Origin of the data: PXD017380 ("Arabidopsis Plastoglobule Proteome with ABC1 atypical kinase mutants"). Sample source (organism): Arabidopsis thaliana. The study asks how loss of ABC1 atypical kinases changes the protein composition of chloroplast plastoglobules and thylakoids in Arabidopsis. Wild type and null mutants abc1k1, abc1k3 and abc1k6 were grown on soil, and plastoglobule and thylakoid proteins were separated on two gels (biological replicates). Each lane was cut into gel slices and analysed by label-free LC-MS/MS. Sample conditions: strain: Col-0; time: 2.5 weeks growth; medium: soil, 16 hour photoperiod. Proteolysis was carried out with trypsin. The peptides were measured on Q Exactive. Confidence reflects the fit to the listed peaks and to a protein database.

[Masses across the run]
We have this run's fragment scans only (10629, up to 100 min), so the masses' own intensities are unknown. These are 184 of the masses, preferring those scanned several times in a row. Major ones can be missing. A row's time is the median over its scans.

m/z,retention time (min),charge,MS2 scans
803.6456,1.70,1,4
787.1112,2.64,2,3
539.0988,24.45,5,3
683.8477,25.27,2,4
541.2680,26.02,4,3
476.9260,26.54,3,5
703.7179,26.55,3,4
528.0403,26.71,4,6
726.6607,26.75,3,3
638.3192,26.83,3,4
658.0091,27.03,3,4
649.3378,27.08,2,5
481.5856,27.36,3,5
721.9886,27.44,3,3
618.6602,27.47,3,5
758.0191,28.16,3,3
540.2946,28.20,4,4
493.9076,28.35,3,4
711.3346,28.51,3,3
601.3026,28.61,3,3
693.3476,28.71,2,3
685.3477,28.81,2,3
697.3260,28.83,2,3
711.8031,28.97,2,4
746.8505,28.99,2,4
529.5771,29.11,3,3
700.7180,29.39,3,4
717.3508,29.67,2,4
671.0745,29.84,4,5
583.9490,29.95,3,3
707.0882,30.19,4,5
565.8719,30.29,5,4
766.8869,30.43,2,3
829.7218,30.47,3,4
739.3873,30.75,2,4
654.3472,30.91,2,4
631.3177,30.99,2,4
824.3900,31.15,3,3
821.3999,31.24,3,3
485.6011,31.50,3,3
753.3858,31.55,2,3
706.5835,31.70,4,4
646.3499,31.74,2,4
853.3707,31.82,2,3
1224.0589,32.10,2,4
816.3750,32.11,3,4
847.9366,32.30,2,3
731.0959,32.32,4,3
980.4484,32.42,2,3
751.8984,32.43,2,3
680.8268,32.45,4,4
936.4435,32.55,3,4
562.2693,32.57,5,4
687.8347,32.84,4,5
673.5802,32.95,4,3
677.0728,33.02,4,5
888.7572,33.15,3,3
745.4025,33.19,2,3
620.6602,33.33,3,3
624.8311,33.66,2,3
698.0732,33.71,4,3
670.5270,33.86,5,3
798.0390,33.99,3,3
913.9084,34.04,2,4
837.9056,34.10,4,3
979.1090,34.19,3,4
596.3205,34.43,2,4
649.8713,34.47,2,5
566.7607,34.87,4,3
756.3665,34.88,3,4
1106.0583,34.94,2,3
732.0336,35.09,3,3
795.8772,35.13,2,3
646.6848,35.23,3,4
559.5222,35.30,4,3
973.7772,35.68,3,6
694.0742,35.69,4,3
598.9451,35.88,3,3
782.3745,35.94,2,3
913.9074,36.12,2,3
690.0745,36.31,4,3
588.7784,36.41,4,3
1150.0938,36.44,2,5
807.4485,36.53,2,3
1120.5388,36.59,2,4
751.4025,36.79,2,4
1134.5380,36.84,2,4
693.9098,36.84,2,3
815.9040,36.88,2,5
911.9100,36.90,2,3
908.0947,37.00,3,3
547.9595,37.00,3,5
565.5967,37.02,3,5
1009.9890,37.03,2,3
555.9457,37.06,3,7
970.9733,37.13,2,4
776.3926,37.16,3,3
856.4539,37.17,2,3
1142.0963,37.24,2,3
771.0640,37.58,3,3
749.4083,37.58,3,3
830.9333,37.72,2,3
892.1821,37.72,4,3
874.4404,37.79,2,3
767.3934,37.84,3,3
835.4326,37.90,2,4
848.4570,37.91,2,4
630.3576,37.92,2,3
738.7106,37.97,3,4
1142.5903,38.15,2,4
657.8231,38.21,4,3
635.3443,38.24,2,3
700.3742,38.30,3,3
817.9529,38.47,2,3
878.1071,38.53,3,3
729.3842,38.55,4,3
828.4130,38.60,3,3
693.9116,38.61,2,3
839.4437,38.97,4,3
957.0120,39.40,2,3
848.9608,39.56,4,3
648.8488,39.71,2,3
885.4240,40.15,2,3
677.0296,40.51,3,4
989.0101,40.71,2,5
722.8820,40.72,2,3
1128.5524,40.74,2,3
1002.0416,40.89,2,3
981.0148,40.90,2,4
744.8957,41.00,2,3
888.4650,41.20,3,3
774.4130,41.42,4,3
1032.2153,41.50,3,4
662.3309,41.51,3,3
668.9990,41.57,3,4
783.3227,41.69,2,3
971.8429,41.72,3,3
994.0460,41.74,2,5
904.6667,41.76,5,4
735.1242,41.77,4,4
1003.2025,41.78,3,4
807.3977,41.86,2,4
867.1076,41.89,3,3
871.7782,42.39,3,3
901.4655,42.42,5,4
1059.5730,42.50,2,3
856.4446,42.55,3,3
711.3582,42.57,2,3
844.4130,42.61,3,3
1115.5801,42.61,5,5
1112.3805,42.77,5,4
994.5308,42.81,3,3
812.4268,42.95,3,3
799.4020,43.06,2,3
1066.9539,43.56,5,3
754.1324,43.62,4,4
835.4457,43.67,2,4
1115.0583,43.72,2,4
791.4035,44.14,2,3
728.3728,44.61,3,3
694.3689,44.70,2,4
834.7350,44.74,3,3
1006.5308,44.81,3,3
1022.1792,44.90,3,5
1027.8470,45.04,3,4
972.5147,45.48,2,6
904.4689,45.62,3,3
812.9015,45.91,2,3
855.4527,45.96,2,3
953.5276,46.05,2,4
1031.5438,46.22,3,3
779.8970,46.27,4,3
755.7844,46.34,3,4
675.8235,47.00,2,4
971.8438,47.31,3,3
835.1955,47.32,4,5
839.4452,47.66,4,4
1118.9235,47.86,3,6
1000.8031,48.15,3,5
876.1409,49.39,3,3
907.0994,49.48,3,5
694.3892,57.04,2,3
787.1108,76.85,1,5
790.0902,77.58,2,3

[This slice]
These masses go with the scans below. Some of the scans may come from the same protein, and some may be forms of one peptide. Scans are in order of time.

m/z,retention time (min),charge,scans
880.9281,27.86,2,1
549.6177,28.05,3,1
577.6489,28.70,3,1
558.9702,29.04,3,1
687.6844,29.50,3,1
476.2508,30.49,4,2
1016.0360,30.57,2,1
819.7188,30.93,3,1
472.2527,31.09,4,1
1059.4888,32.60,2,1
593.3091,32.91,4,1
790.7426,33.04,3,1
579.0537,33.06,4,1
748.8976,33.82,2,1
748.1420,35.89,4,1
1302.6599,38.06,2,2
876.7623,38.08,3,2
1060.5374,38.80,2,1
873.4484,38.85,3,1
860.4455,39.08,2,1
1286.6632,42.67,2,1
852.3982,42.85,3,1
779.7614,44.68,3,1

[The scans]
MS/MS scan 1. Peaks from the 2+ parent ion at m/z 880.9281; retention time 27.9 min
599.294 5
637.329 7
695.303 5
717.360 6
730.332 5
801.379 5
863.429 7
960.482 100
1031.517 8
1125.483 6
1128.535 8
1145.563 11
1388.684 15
Matched peaks:
637.329: y5
730.332: b7
801.379: b8
863.429: y7
960.482: y8
1031.517: y9
1128.535: y10-NH3
1145.563: y10
1388.684: y12
Candidate: ADSVSK(+27.99)NAPPEFQNTK
Probability: 30%
Other possibilities: ADSVS(+27.99)KNAPPEFQNTK [10%]

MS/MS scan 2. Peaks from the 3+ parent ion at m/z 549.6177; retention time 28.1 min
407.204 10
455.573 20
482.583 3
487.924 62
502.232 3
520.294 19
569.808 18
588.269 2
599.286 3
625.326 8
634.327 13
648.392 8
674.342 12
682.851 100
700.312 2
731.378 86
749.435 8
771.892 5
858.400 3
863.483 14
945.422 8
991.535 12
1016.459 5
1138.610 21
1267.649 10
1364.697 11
Matched peaks:
407.204: y3
455.573: y11+++
487.924: y12+++
502.232: int(PEFQ)
520.294: y4
569.808: y9++
599.286: int(PPEFQ)
625.326: y10-H2O++
634.327: y10++
648.392: y5
674.342: y11-NH3++
682.851: y11++
731.378: y12++
749.435: y6
863.483: y7
991.535: y8
1138.610: y9
1267.649: y10
1364.697: y11
Candidate: NAPPEFQNTKLMTR
Probability: 99%

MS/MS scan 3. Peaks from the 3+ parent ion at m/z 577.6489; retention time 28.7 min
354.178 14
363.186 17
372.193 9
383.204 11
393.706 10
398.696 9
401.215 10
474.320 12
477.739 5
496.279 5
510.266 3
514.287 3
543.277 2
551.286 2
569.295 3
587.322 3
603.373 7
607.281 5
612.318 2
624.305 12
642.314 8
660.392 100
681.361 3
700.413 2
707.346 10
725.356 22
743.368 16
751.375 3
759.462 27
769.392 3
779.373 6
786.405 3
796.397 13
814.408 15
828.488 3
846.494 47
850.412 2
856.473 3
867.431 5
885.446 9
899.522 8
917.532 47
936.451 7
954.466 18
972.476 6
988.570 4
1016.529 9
Matched peaks:
363.186: b6-H2O++
372.193: b6++
383.204: int(K(+57.02)NT-H2O)
398.696: b7-H2O++
401.215: int(K(+57.02)NT)
477.739: b9-H2O++
510.266: b4-H2O
603.373: y5
624.305: b5-H2O
642.314: b5
660.392: y6
725.356: b6-H2O
743.368: b6
759.462: y7
796.397: b7-H2O
814.408: b7
828.488: y8-H2O
846.494: y8
867.431: b8-H2O
885.446: b8
899.522: y9-H2O
917.532: y9
954.466: b9-H2O
972.476: b9
988.570: y10
Candidate: ENVK(+57.02)NTAASVGEITLK
Probability: 60%
Other possibilities: E(+57.02)NVKNTAASVGEITLK [10%]; (+57.02)-ENVKNTAASVGEITLK [5%]

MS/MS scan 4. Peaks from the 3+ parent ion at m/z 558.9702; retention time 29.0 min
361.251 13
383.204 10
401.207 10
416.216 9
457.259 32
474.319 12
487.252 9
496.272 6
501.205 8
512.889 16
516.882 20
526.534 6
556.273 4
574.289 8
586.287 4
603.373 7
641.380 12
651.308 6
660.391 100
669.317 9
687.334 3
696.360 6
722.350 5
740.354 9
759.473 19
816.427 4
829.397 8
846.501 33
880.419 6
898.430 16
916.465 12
Matched peaks:
361.251: y3
401.207: int(GEIT)
416.216: int(KN(+0.98)TA)
586.287: b5
603.373: y5
660.391: y6
669.317: b6-H2O
687.334: b6
740.354: b7-H2O
759.473: y7
829.397: b8
846.501: y8
898.430: b9-H2O
Candidate: ENVKN(+0.98)TAASVGEITLK
Probability: 50%
Other possibilities: EN(+0.98)VKNTAASVGEITLK [35%]

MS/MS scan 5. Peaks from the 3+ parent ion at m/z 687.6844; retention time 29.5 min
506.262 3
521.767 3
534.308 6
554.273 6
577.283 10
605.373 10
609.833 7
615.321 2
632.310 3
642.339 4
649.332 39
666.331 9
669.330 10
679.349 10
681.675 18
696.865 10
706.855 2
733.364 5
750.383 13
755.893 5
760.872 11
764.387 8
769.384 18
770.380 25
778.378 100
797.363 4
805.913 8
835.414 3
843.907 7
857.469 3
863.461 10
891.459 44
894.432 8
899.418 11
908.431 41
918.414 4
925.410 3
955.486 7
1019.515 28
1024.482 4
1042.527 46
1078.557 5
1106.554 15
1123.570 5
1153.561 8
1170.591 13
Matched peaks:
506.262: y4
521.767: y8++
534.308: b4
577.283: y9-NH3++
632.310: b5-NH3
642.339: y10++
649.332: b5
669.330: y5
681.675: precursor-H2O+++
696.865: b11++
706.855: y11++
750.383: a6
769.384: b12-H2O++
770.380: y6
778.378: b6
835.414: b13-NH3++
843.907: b13++
863.461: a7
891.459: b7
899.418: b14-H2O++
908.431: b14++
955.486: y7
1019.515: b8
1042.527: y8
1078.557: a9
1106.554: b9
1153.561: y9-NH3
1170.591: y9
Candidate: RLTYDEIQSK(+57.02)TYMEVK
Probability: 90%

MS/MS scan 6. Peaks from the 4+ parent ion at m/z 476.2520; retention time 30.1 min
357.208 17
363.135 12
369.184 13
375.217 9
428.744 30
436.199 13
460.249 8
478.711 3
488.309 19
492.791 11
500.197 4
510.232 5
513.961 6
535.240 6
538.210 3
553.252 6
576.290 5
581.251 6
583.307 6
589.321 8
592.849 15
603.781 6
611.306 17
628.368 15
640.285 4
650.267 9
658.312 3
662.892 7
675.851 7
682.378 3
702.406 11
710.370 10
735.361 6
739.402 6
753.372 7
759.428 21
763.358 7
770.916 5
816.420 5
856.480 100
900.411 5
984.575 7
Matched peaks:
363.135: b3
428.744: y8++
436.199: b4-CH4SO
460.249: precursor-CH4SO++++
488.309: y4
492.791: y9++
500.197: b4
513.961: y14+++
592.849: y11++
611.306: int(PGDVLE)
628.368: y12++
658.312: b12++
702.406: y6
759.428: y7
856.480: y8
900.411: b8-H2O
984.575: y9
Candidate: M(+15.99)SQHFASLKPGDVLEVK
Probability: 99%

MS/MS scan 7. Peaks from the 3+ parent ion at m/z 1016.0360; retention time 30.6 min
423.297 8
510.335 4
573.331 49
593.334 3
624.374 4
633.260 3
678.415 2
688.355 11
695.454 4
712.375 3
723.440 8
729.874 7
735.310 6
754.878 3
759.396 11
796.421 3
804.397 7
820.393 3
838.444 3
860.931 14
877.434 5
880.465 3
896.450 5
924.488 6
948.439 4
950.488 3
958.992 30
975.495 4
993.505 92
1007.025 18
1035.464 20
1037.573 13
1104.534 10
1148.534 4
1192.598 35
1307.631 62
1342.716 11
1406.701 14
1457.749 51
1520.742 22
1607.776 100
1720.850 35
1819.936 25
Matched peaks: none made
Candidate: unidentified

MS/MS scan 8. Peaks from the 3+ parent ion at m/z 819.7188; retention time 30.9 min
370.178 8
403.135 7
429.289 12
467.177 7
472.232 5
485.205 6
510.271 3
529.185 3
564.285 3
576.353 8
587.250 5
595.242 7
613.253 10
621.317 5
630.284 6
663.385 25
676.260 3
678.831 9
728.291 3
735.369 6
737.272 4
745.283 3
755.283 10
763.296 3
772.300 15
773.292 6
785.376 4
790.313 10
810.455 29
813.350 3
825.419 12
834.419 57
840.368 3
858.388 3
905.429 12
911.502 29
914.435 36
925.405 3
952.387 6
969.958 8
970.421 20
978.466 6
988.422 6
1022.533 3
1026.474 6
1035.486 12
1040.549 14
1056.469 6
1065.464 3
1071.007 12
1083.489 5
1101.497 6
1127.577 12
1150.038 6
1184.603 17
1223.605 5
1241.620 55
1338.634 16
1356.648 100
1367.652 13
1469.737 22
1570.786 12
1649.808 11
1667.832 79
Matched peaks:
370.178: b5-H2O
429.289: y4
485.205: b6-NH3
510.271: int(FSFK)
564.285: y10++
576.353: y5
613.253: b7-NH3
621.317: y12++
630.284: b7
663.385: y6
678.831: y13++
735.369: y14++
772.300: b8-H2O
773.292: b8-NH3
790.313: b8
810.455: y7
825.419: y16-H2O++
834.419: y16++
905.429: y17-H2O++
911.502: y8
914.435: y17++
969.958: y18-NH3++
978.466: y18++
988.422: b10
1022.533: y9-H2O
1026.474: y19-H2O++
1035.486: y19++
1040.549: y9
1071.007: y20++
1083.489: b11-H2O
1101.497: b11
1127.577: y10
1150.038: y22++
1184.603: y11
1223.605: y12-H2O
1241.620: y12
1338.634: y13-H2O
1356.648: y13
1469.737: y14
1570.786: y15
1649.808: y16-H2O
1667.832: y16
Candidate: GTGTANQC(+57.02)PTIDGGSETFSFKPGK
Probability: 99%

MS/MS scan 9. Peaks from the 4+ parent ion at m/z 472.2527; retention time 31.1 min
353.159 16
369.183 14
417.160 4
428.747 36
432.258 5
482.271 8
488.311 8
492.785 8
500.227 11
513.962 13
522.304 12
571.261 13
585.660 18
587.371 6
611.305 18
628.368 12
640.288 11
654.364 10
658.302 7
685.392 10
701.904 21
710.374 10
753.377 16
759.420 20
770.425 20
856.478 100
Against scan 6, the neutral mass is about 16.00 Da lighter. Recurring here: scan 6's y4, y7, y8, y8++, y9++, y12++ and y14+++.
Matched peaks:
353.159: int(SQH)
428.747: y8++
488.311: y4
492.785: y9++
500.227: int(SQHF)
513.962: y14+++
585.660: y16+++
587.371: y5
611.305: int(PGDVLE)
628.368: y12++
701.904: y13++
759.420: y7
770.425: y14++
856.478: y8
Candidate: MSQHFASLKPGDVLEVK
Probability: 99%

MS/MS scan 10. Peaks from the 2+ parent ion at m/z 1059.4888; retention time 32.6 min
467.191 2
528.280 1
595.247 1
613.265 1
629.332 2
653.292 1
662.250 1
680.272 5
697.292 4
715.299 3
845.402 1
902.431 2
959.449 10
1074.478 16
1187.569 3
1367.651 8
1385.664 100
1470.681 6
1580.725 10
Matched peaks:
528.280: y4
629.332: y5
845.402: y7
902.431: y8
959.449: y9
1074.478: y10
1187.569: y11
1367.651: y13-H2O
1385.664: y13
Candidate: TGTANQC(+57.02)PTIDGGSETFSFK
Probability: 90%

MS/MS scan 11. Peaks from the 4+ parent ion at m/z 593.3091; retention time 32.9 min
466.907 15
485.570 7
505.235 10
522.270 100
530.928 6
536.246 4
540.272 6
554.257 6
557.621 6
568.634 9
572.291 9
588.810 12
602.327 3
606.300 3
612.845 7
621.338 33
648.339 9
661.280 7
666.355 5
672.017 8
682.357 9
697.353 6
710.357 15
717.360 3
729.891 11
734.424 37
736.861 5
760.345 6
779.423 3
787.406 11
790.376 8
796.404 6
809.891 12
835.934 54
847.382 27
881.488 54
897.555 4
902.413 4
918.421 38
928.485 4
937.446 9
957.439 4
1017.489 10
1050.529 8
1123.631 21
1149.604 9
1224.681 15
Matched peaks:
505.235: y4-NH3
522.270: y4
554.257: b6-H2O
557.621: y14+++
588.810: precursor-H2O++++
612.845: y10++
621.338: y5
648.339: y17+++
672.017: y18+++
682.357: b7-H2O
710.357: y19+++
729.891: y12++
734.424: y6
736.861: b14-NH3++
787.406: y13++
809.891: b15-H2O++
835.934: y14++
881.488: y7
928.485: y16++
1123.631: y9
1224.681: y10
Candidate: QLDASGKPDSFTGK(+57.02)FLVPSYR
Probability: 75%

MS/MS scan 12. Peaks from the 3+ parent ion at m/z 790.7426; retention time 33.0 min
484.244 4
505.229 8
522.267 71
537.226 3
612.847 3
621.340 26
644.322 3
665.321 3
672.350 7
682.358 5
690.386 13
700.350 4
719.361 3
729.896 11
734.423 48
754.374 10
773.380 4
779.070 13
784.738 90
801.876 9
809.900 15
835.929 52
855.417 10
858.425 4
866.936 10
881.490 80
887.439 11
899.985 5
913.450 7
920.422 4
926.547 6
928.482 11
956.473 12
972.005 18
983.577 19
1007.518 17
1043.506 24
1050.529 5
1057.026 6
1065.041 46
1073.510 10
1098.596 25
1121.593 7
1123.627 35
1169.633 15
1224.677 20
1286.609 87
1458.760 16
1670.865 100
Matched peaks:
522.267: y4
612.847: y10++
621.340: y5
682.358: b7-H2O
700.350: b7
729.896: y12++
734.423: y6
784.738: precursor-H2O+++
809.900: b15-H2O++
835.929: y14++
866.936: b16-NH3++
881.490: y7
899.985: y15++
928.482: y16++
972.005: y17++
1007.518: y18++
1065.041: y19++
1121.593: y20++
1123.627: y9
1224.677: y10
1286.609: b13-H2O
1458.760: y12
1670.865: y14
Candidate: QLDASGKPDSFTGK(+57.02)FLVPSYR
Probability: 75%

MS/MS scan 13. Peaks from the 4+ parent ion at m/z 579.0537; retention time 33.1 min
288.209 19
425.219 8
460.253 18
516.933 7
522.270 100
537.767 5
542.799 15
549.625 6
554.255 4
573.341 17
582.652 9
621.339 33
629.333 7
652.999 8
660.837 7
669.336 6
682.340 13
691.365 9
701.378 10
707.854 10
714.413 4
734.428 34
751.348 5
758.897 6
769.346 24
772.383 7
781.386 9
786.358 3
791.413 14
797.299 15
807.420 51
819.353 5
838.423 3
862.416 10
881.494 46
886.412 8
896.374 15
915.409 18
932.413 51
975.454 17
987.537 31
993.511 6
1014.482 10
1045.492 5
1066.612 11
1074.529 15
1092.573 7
Matched peaks:
425.219: y3
522.270: y4
554.255: b6-H2O
621.339: y5
629.333: y17+++
652.999: y18+++
682.340: b7-H2O
691.365: y19+++
701.378: y12++
707.854: b14-H2O++
734.428: y6
758.897: y13++
781.386: b15-H2O++
807.420: y14++
838.423: b16-NH3++
881.494: y7
1066.612: y9
Candidate: QLDASGKPDSFTGKFLVPSYR
Probability: 99%
Looks chimeric with: EKINGEDEVFIGDIR, charge 3, m/z 578.63; its peaks: y4 460.253, y5 573.341, b8 915.409, b9 1014.482

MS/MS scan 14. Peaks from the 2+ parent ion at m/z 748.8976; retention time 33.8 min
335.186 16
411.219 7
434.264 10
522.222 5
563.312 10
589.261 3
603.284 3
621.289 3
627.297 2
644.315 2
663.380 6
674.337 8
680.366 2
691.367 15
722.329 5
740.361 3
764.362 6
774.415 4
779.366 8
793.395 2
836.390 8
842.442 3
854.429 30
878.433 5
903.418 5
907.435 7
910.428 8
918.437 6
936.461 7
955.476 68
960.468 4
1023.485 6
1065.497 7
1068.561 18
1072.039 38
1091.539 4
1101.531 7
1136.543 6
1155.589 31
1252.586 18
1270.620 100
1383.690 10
Matched peaks:
411.219: b4-H2O
434.264: y4
522.222: int(TYQE)
563.312: y5
627.297: y11-NH3++
674.337: y6-NH3
691.367: y6
854.429: y7
955.476: y8
1068.561: y9
1155.589: y10
1270.620: y11
1383.690: y12
Candidate: LLDSLTYQEVTSK
Probability: 99%

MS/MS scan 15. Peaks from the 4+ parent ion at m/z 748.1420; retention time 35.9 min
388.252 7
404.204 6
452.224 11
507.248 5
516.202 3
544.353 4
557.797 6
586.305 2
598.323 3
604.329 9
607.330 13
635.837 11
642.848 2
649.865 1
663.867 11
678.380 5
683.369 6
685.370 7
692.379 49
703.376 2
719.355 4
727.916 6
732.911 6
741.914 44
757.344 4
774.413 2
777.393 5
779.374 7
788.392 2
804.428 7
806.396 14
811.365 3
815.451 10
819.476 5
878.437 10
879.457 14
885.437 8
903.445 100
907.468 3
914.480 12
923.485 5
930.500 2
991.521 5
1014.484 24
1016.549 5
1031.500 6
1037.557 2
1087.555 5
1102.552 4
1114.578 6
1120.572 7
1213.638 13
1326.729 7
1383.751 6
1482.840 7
Matched peaks:
388.252: y4
452.224: y9++
507.248: y10-H2O++
557.797: b10++
598.323: b11-H2O++
604.329: y6
607.330: b11++
663.867: b12++
683.369: b13-H2O++
692.379: b13++
719.355: y7
732.911: b14-H2O++
741.914: b14++
788.392: y8-H2O
806.396: y8
815.451: b15++
885.437: y9-H2O
903.445: y9
914.480: b17-H2O++
923.485: b17++
1014.484: y10-NH3
1031.500: y10
1114.578: b10
1213.638: b11
1326.729: b12
1383.751: b13
1482.840: b14
Candidate: VTK(+57.02)SKPETGEVIGVFESLQPSDTDLGAK
Probability: 20%
Other possibilities: VTKSK(+57.02)PETGEVIGVFESLQPSDTDLGAK [20%]; VTKSKPE(+57.02)TGEVIGVFESLQPSDTDLGAK [15%]; VTKSKPETGE(+57.02)VIGVFESLQPSDTDLGAK [15%]

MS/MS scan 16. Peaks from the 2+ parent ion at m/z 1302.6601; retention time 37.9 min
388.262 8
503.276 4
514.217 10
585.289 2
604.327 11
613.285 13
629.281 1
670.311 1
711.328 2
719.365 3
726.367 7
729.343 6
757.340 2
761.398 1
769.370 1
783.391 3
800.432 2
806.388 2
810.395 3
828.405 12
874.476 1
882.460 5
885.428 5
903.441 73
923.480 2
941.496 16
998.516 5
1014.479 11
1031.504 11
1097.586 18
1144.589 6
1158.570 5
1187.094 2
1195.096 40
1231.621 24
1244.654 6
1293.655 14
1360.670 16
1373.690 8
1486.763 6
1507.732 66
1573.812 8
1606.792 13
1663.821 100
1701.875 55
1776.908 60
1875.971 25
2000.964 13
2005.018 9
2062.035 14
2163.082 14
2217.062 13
Matched peaks:
388.262: y4
514.217: int(PETGE)
604.327: y6
613.285: int(PETGEV)
629.281: int(PSDTDL)
711.328: b7-H2O
719.365: y7
729.343: b7
806.388: y8
810.395: b8-H2O
828.405: b8
885.428: y9-H2O
903.441: y9
923.480: b9-H2O
941.496: b9
998.516: b10
1014.479: y10-NH3
1031.504: y10
1097.586: b11
1144.589: y11
1195.096: y23++
1231.621: y12
1244.654: b12
1293.655: precursor-H2O++
1360.670: y13
1373.690: b13
1507.732: y14
1573.812: b15
1606.792: y15
1663.821: y16
1701.875: b16
1776.908: y17
1875.971: y18
2005.018: y19
2062.035: y20
2163.082: y21
2217.062: b21
Candidate: SKPETGEVIGVFESLQPSDTDLGAK
Probability: 99%

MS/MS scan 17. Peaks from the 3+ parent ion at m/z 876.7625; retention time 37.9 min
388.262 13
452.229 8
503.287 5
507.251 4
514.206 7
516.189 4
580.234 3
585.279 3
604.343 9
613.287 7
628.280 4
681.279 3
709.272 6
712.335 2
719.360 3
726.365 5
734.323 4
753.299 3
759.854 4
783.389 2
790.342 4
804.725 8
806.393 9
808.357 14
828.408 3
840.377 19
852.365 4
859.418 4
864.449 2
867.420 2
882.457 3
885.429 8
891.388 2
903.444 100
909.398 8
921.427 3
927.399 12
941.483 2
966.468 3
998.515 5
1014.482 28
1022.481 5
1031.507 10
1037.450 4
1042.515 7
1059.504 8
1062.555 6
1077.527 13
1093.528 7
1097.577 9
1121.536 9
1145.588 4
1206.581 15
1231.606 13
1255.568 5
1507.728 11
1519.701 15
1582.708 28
Matched peaks:
388.262: y4
452.229: y9++
503.287: y5
507.251: y10-H2O++
719.360: y7
734.323: b14-NH3++
753.299: b7
806.393: y8
852.365: b8
885.429: y9-H2O
903.444: y9
1014.482: y10-NH3
1022.481: b10
1031.507: y10
1121.536: b11
1231.606: y12
1507.728: y14
Candidate: SKPETGEVIGVFESLQPSDTDLGAK, carrying an aluminium ion in place of three protons (+23.958 Da) at an undetermined site
Probability: 40%

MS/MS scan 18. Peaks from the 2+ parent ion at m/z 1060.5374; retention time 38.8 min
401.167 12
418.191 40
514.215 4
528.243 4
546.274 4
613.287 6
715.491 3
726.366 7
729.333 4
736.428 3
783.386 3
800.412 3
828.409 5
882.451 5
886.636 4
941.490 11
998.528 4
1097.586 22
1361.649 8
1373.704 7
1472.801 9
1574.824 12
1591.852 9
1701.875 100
Compared with scan 16, this peptide measures about 484.25 Da lighter. Recurring here: scan 16's b7, b8, b9, b10, b11, b13 and b16.
Matched peaks:
401.167: y4-H2O
514.215: int(PETGE)
613.287: int(PETGEV)
729.333: b7
800.412: a8
828.409: b8
941.490: b9
998.528: b10
1097.586: b11
1373.704: b13
1701.875: b16
Candidate: SKPETGEVIGVFESLQPSDT
Probability: 90%

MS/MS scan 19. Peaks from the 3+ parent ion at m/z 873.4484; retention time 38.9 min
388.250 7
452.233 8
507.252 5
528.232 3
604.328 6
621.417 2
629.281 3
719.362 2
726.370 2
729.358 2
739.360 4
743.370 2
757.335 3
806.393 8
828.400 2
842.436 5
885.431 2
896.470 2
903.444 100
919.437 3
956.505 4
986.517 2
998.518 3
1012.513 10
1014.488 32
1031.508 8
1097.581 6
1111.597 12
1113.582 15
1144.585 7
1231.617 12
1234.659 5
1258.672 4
Matched peaks:
388.250: y4
452.233: y9++
507.252: y10-H2O++
528.232: int(PE(+14.02)TGE)
604.328: y6
629.281: int(PSDTDL)
719.362: y7
729.358: b14-NH3++
743.370: b7
806.393: y8
842.436: b8
885.431: y9-H2O
903.444: y9
1012.513: b10
1014.488: y10-NH3
1031.508: y10
1111.597: b11
1144.585: y11
1231.617: y12
1258.672: b12
Candidate: SKPE(+14.02)TGEVIGVFESLQPSDTDLGAK
Probability: 35%
Other possibilities: SKPETGE(+14.02)VIGVFESLQPSDTDLGAK [30%]; SK(+14.02)PETGEVIGVFESLQPSDTDLGAK [15%]; SKPETGEVIGVFE(+14.02)SLQPSDTDLGAK [5%]

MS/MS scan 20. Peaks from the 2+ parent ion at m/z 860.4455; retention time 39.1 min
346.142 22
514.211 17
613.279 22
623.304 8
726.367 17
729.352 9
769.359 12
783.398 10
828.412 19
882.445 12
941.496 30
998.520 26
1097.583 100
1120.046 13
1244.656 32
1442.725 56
Against scan 18, the neutral mass is about 400.18 Da lighter. Shared peaks include scan 18's b8, b9, b10 and b11.
Matched peaks:
623.304: y5
828.412: b8
941.496: b9
998.520: b10
1097.583: b11
1244.656: b12
1442.725: b14-H2O
Candidate: SKPETGEVIGVFESLQ
Probability: 90%

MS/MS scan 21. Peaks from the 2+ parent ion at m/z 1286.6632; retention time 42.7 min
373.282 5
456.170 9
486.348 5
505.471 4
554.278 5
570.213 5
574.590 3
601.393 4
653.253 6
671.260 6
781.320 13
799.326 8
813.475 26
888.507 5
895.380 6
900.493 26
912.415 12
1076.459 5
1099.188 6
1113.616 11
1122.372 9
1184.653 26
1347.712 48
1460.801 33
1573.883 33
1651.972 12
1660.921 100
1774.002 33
Matched peaks:
373.282: y3
456.170: b4
554.278: int(PDDIL)
570.213: b5
601.393: y5
653.253: b6-H2O
671.260: b6
781.320: b7-H2O
799.326: b7
813.475: y7
895.380: b8-NH3
900.493: y8
912.415: b8
1113.616: y10
1184.653: y11
1347.712: y12
1460.801: y13
1573.883: y14
1660.921: y15
1774.002: y16
Candidate: NPEDNTQISLLYANVSPDDILLK
Probability: 99%

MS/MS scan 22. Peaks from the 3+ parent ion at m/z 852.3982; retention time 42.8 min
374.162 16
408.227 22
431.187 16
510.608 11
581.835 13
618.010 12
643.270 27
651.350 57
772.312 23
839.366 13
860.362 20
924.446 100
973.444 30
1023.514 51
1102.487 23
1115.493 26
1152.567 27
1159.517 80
Matched peaks:
408.227: y3
651.350: y6
860.362: b7
924.446: y9
973.444: b8
1023.514: y10
1102.487: b9
1152.567: y11
1159.517: b10
Candidate: LTYTLDEIEGPFEVASDGSVNFK + an aluminium ion in place of three protons (+23.958 Da) (site open)
Probability: 40%

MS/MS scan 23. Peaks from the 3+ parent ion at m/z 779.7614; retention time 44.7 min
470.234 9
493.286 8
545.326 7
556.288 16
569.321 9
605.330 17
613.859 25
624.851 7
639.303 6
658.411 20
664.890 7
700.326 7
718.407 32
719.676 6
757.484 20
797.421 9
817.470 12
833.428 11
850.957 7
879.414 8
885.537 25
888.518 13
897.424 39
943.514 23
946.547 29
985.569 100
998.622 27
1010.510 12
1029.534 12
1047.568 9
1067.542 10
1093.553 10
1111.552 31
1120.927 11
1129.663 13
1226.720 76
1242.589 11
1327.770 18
Matched peaks:
545.326: y5
556.288: b12++
613.859: y11++
658.411: y6
757.484: y7
833.428: b10-CH4SO
879.414: b10-H2O
885.537: y8
897.424: b10
998.622: y9
1010.510: b11
1093.553: b12-H2O
1111.552: b12
1129.663: y10
1226.720: y11
1327.770: y12
Candidate: HIGM(+15.99)IAGGSGITPMLQVIDAIVK
Probability: 90%

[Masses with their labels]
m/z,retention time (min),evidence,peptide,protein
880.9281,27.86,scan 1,ADSVSK(+27.99)NAPPEFQNTK (only a guess),"PSBO1, if the peptide is right"
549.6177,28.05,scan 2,NAPPEFQNTKLMTR,PSBO1
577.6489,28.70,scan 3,ENVK(+57.02)NTAASVGEITLK (uncertain),"PSBO1 (or a close relative), if the peptide is right"
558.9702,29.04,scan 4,ENVKN(+0.98)TAASVGEITLK (site uncertain),PSBO1 (or a close relative)
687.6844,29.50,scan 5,RLTYDEIQSK(+57.02)TYMEVK,PSBO1 (or a close relative)
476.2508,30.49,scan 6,M(+15.99)SQHFASLKPGDVLEVK,CBR2
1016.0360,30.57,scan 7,unlabelled,-
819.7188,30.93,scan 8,GTGTANQC(+57.02)PTIDGGSETFSFKPGK,PSBO1
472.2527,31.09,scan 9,MSQHFASLKPGDVLEVK,CBR2
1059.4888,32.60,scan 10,TGTANQC(+57.02)PTIDGGSETFSFK,PSBO1 (or a close relative)
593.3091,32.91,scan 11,QLDASGKPDSFTGK(+57.02)FLVPSYR (uncertain),"PSBO1, if the peptide is right"
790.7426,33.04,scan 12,QLDASGKPDSFTGK(+57.02)FLVPSYR (uncertain),"PSBO1, if the peptide is right"
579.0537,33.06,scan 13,QLDASGKPDSFTGKFLVPSYR,PSBO1
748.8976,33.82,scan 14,LLDSLTYQEVTSK,PUMPKIN
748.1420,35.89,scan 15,VTK(+57.02)SKPETGEVIGVFESLQPSDTDLGAK (only a guess),"PSBO1, if the peptide is right"
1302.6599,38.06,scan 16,SKPETGEVIGVFESLQPSDTDLGAK,PSBO1 (or a close relative)
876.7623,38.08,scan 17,"SKPETGEVIGVFESLQPSDTDLGAK, carrying an aluminium ion in place of three protons (+23.958 Da) at an undetermined site (only a guess)","PSBO1 (or a close relative), if the peptide is right"
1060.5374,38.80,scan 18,SKPETGEVIGVFESLQPSDT,PSBO1 (or a close relative)
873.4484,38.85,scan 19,SKPE(+14.02)TGEVIGVFESLQPSDTDLGAK (site uncertain),PSBO1 (or a close relative)
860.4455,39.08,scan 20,SKPETGEVIGVFESLQ,PSBO1 (or a close relative)
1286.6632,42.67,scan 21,NPEDNTQISLLYANVSPDDILLK,CBR2
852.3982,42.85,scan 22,"LTYTLDEIEGPFEVASDGSVNFK, carrying an aluminium ion in place of three protons (+23.958 Da) at an undetermined site (only a guess)","PSBO1, if the peptide is right"
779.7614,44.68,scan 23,HIGM(+15.99)IAGGSGITPMLQVIDAIVK,CBR2

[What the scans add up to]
- Scans 2, 4, 5, 8, 10, 13, 16, 18, 19 and 20: 9 peptides of Oxygen-evolving enhancer protein 1-1, chloroplastic (PSBO1, P23321). These scans cover residues 91-130, 153-166, 217-237, 273-288 and 292-316 of its 332 residues. 6 of the peptides could also come from a close relative. Scans 1, 3, 11, 12, 15, 17 and 22 may belong here too.
- Scans 6, 9, 21 and 23: 3 peptides of NADH-cytochrome b5 reductase-like protein (CBR2, P83291). These scans cover residues 159-175 and 190-235 of its 328 residues.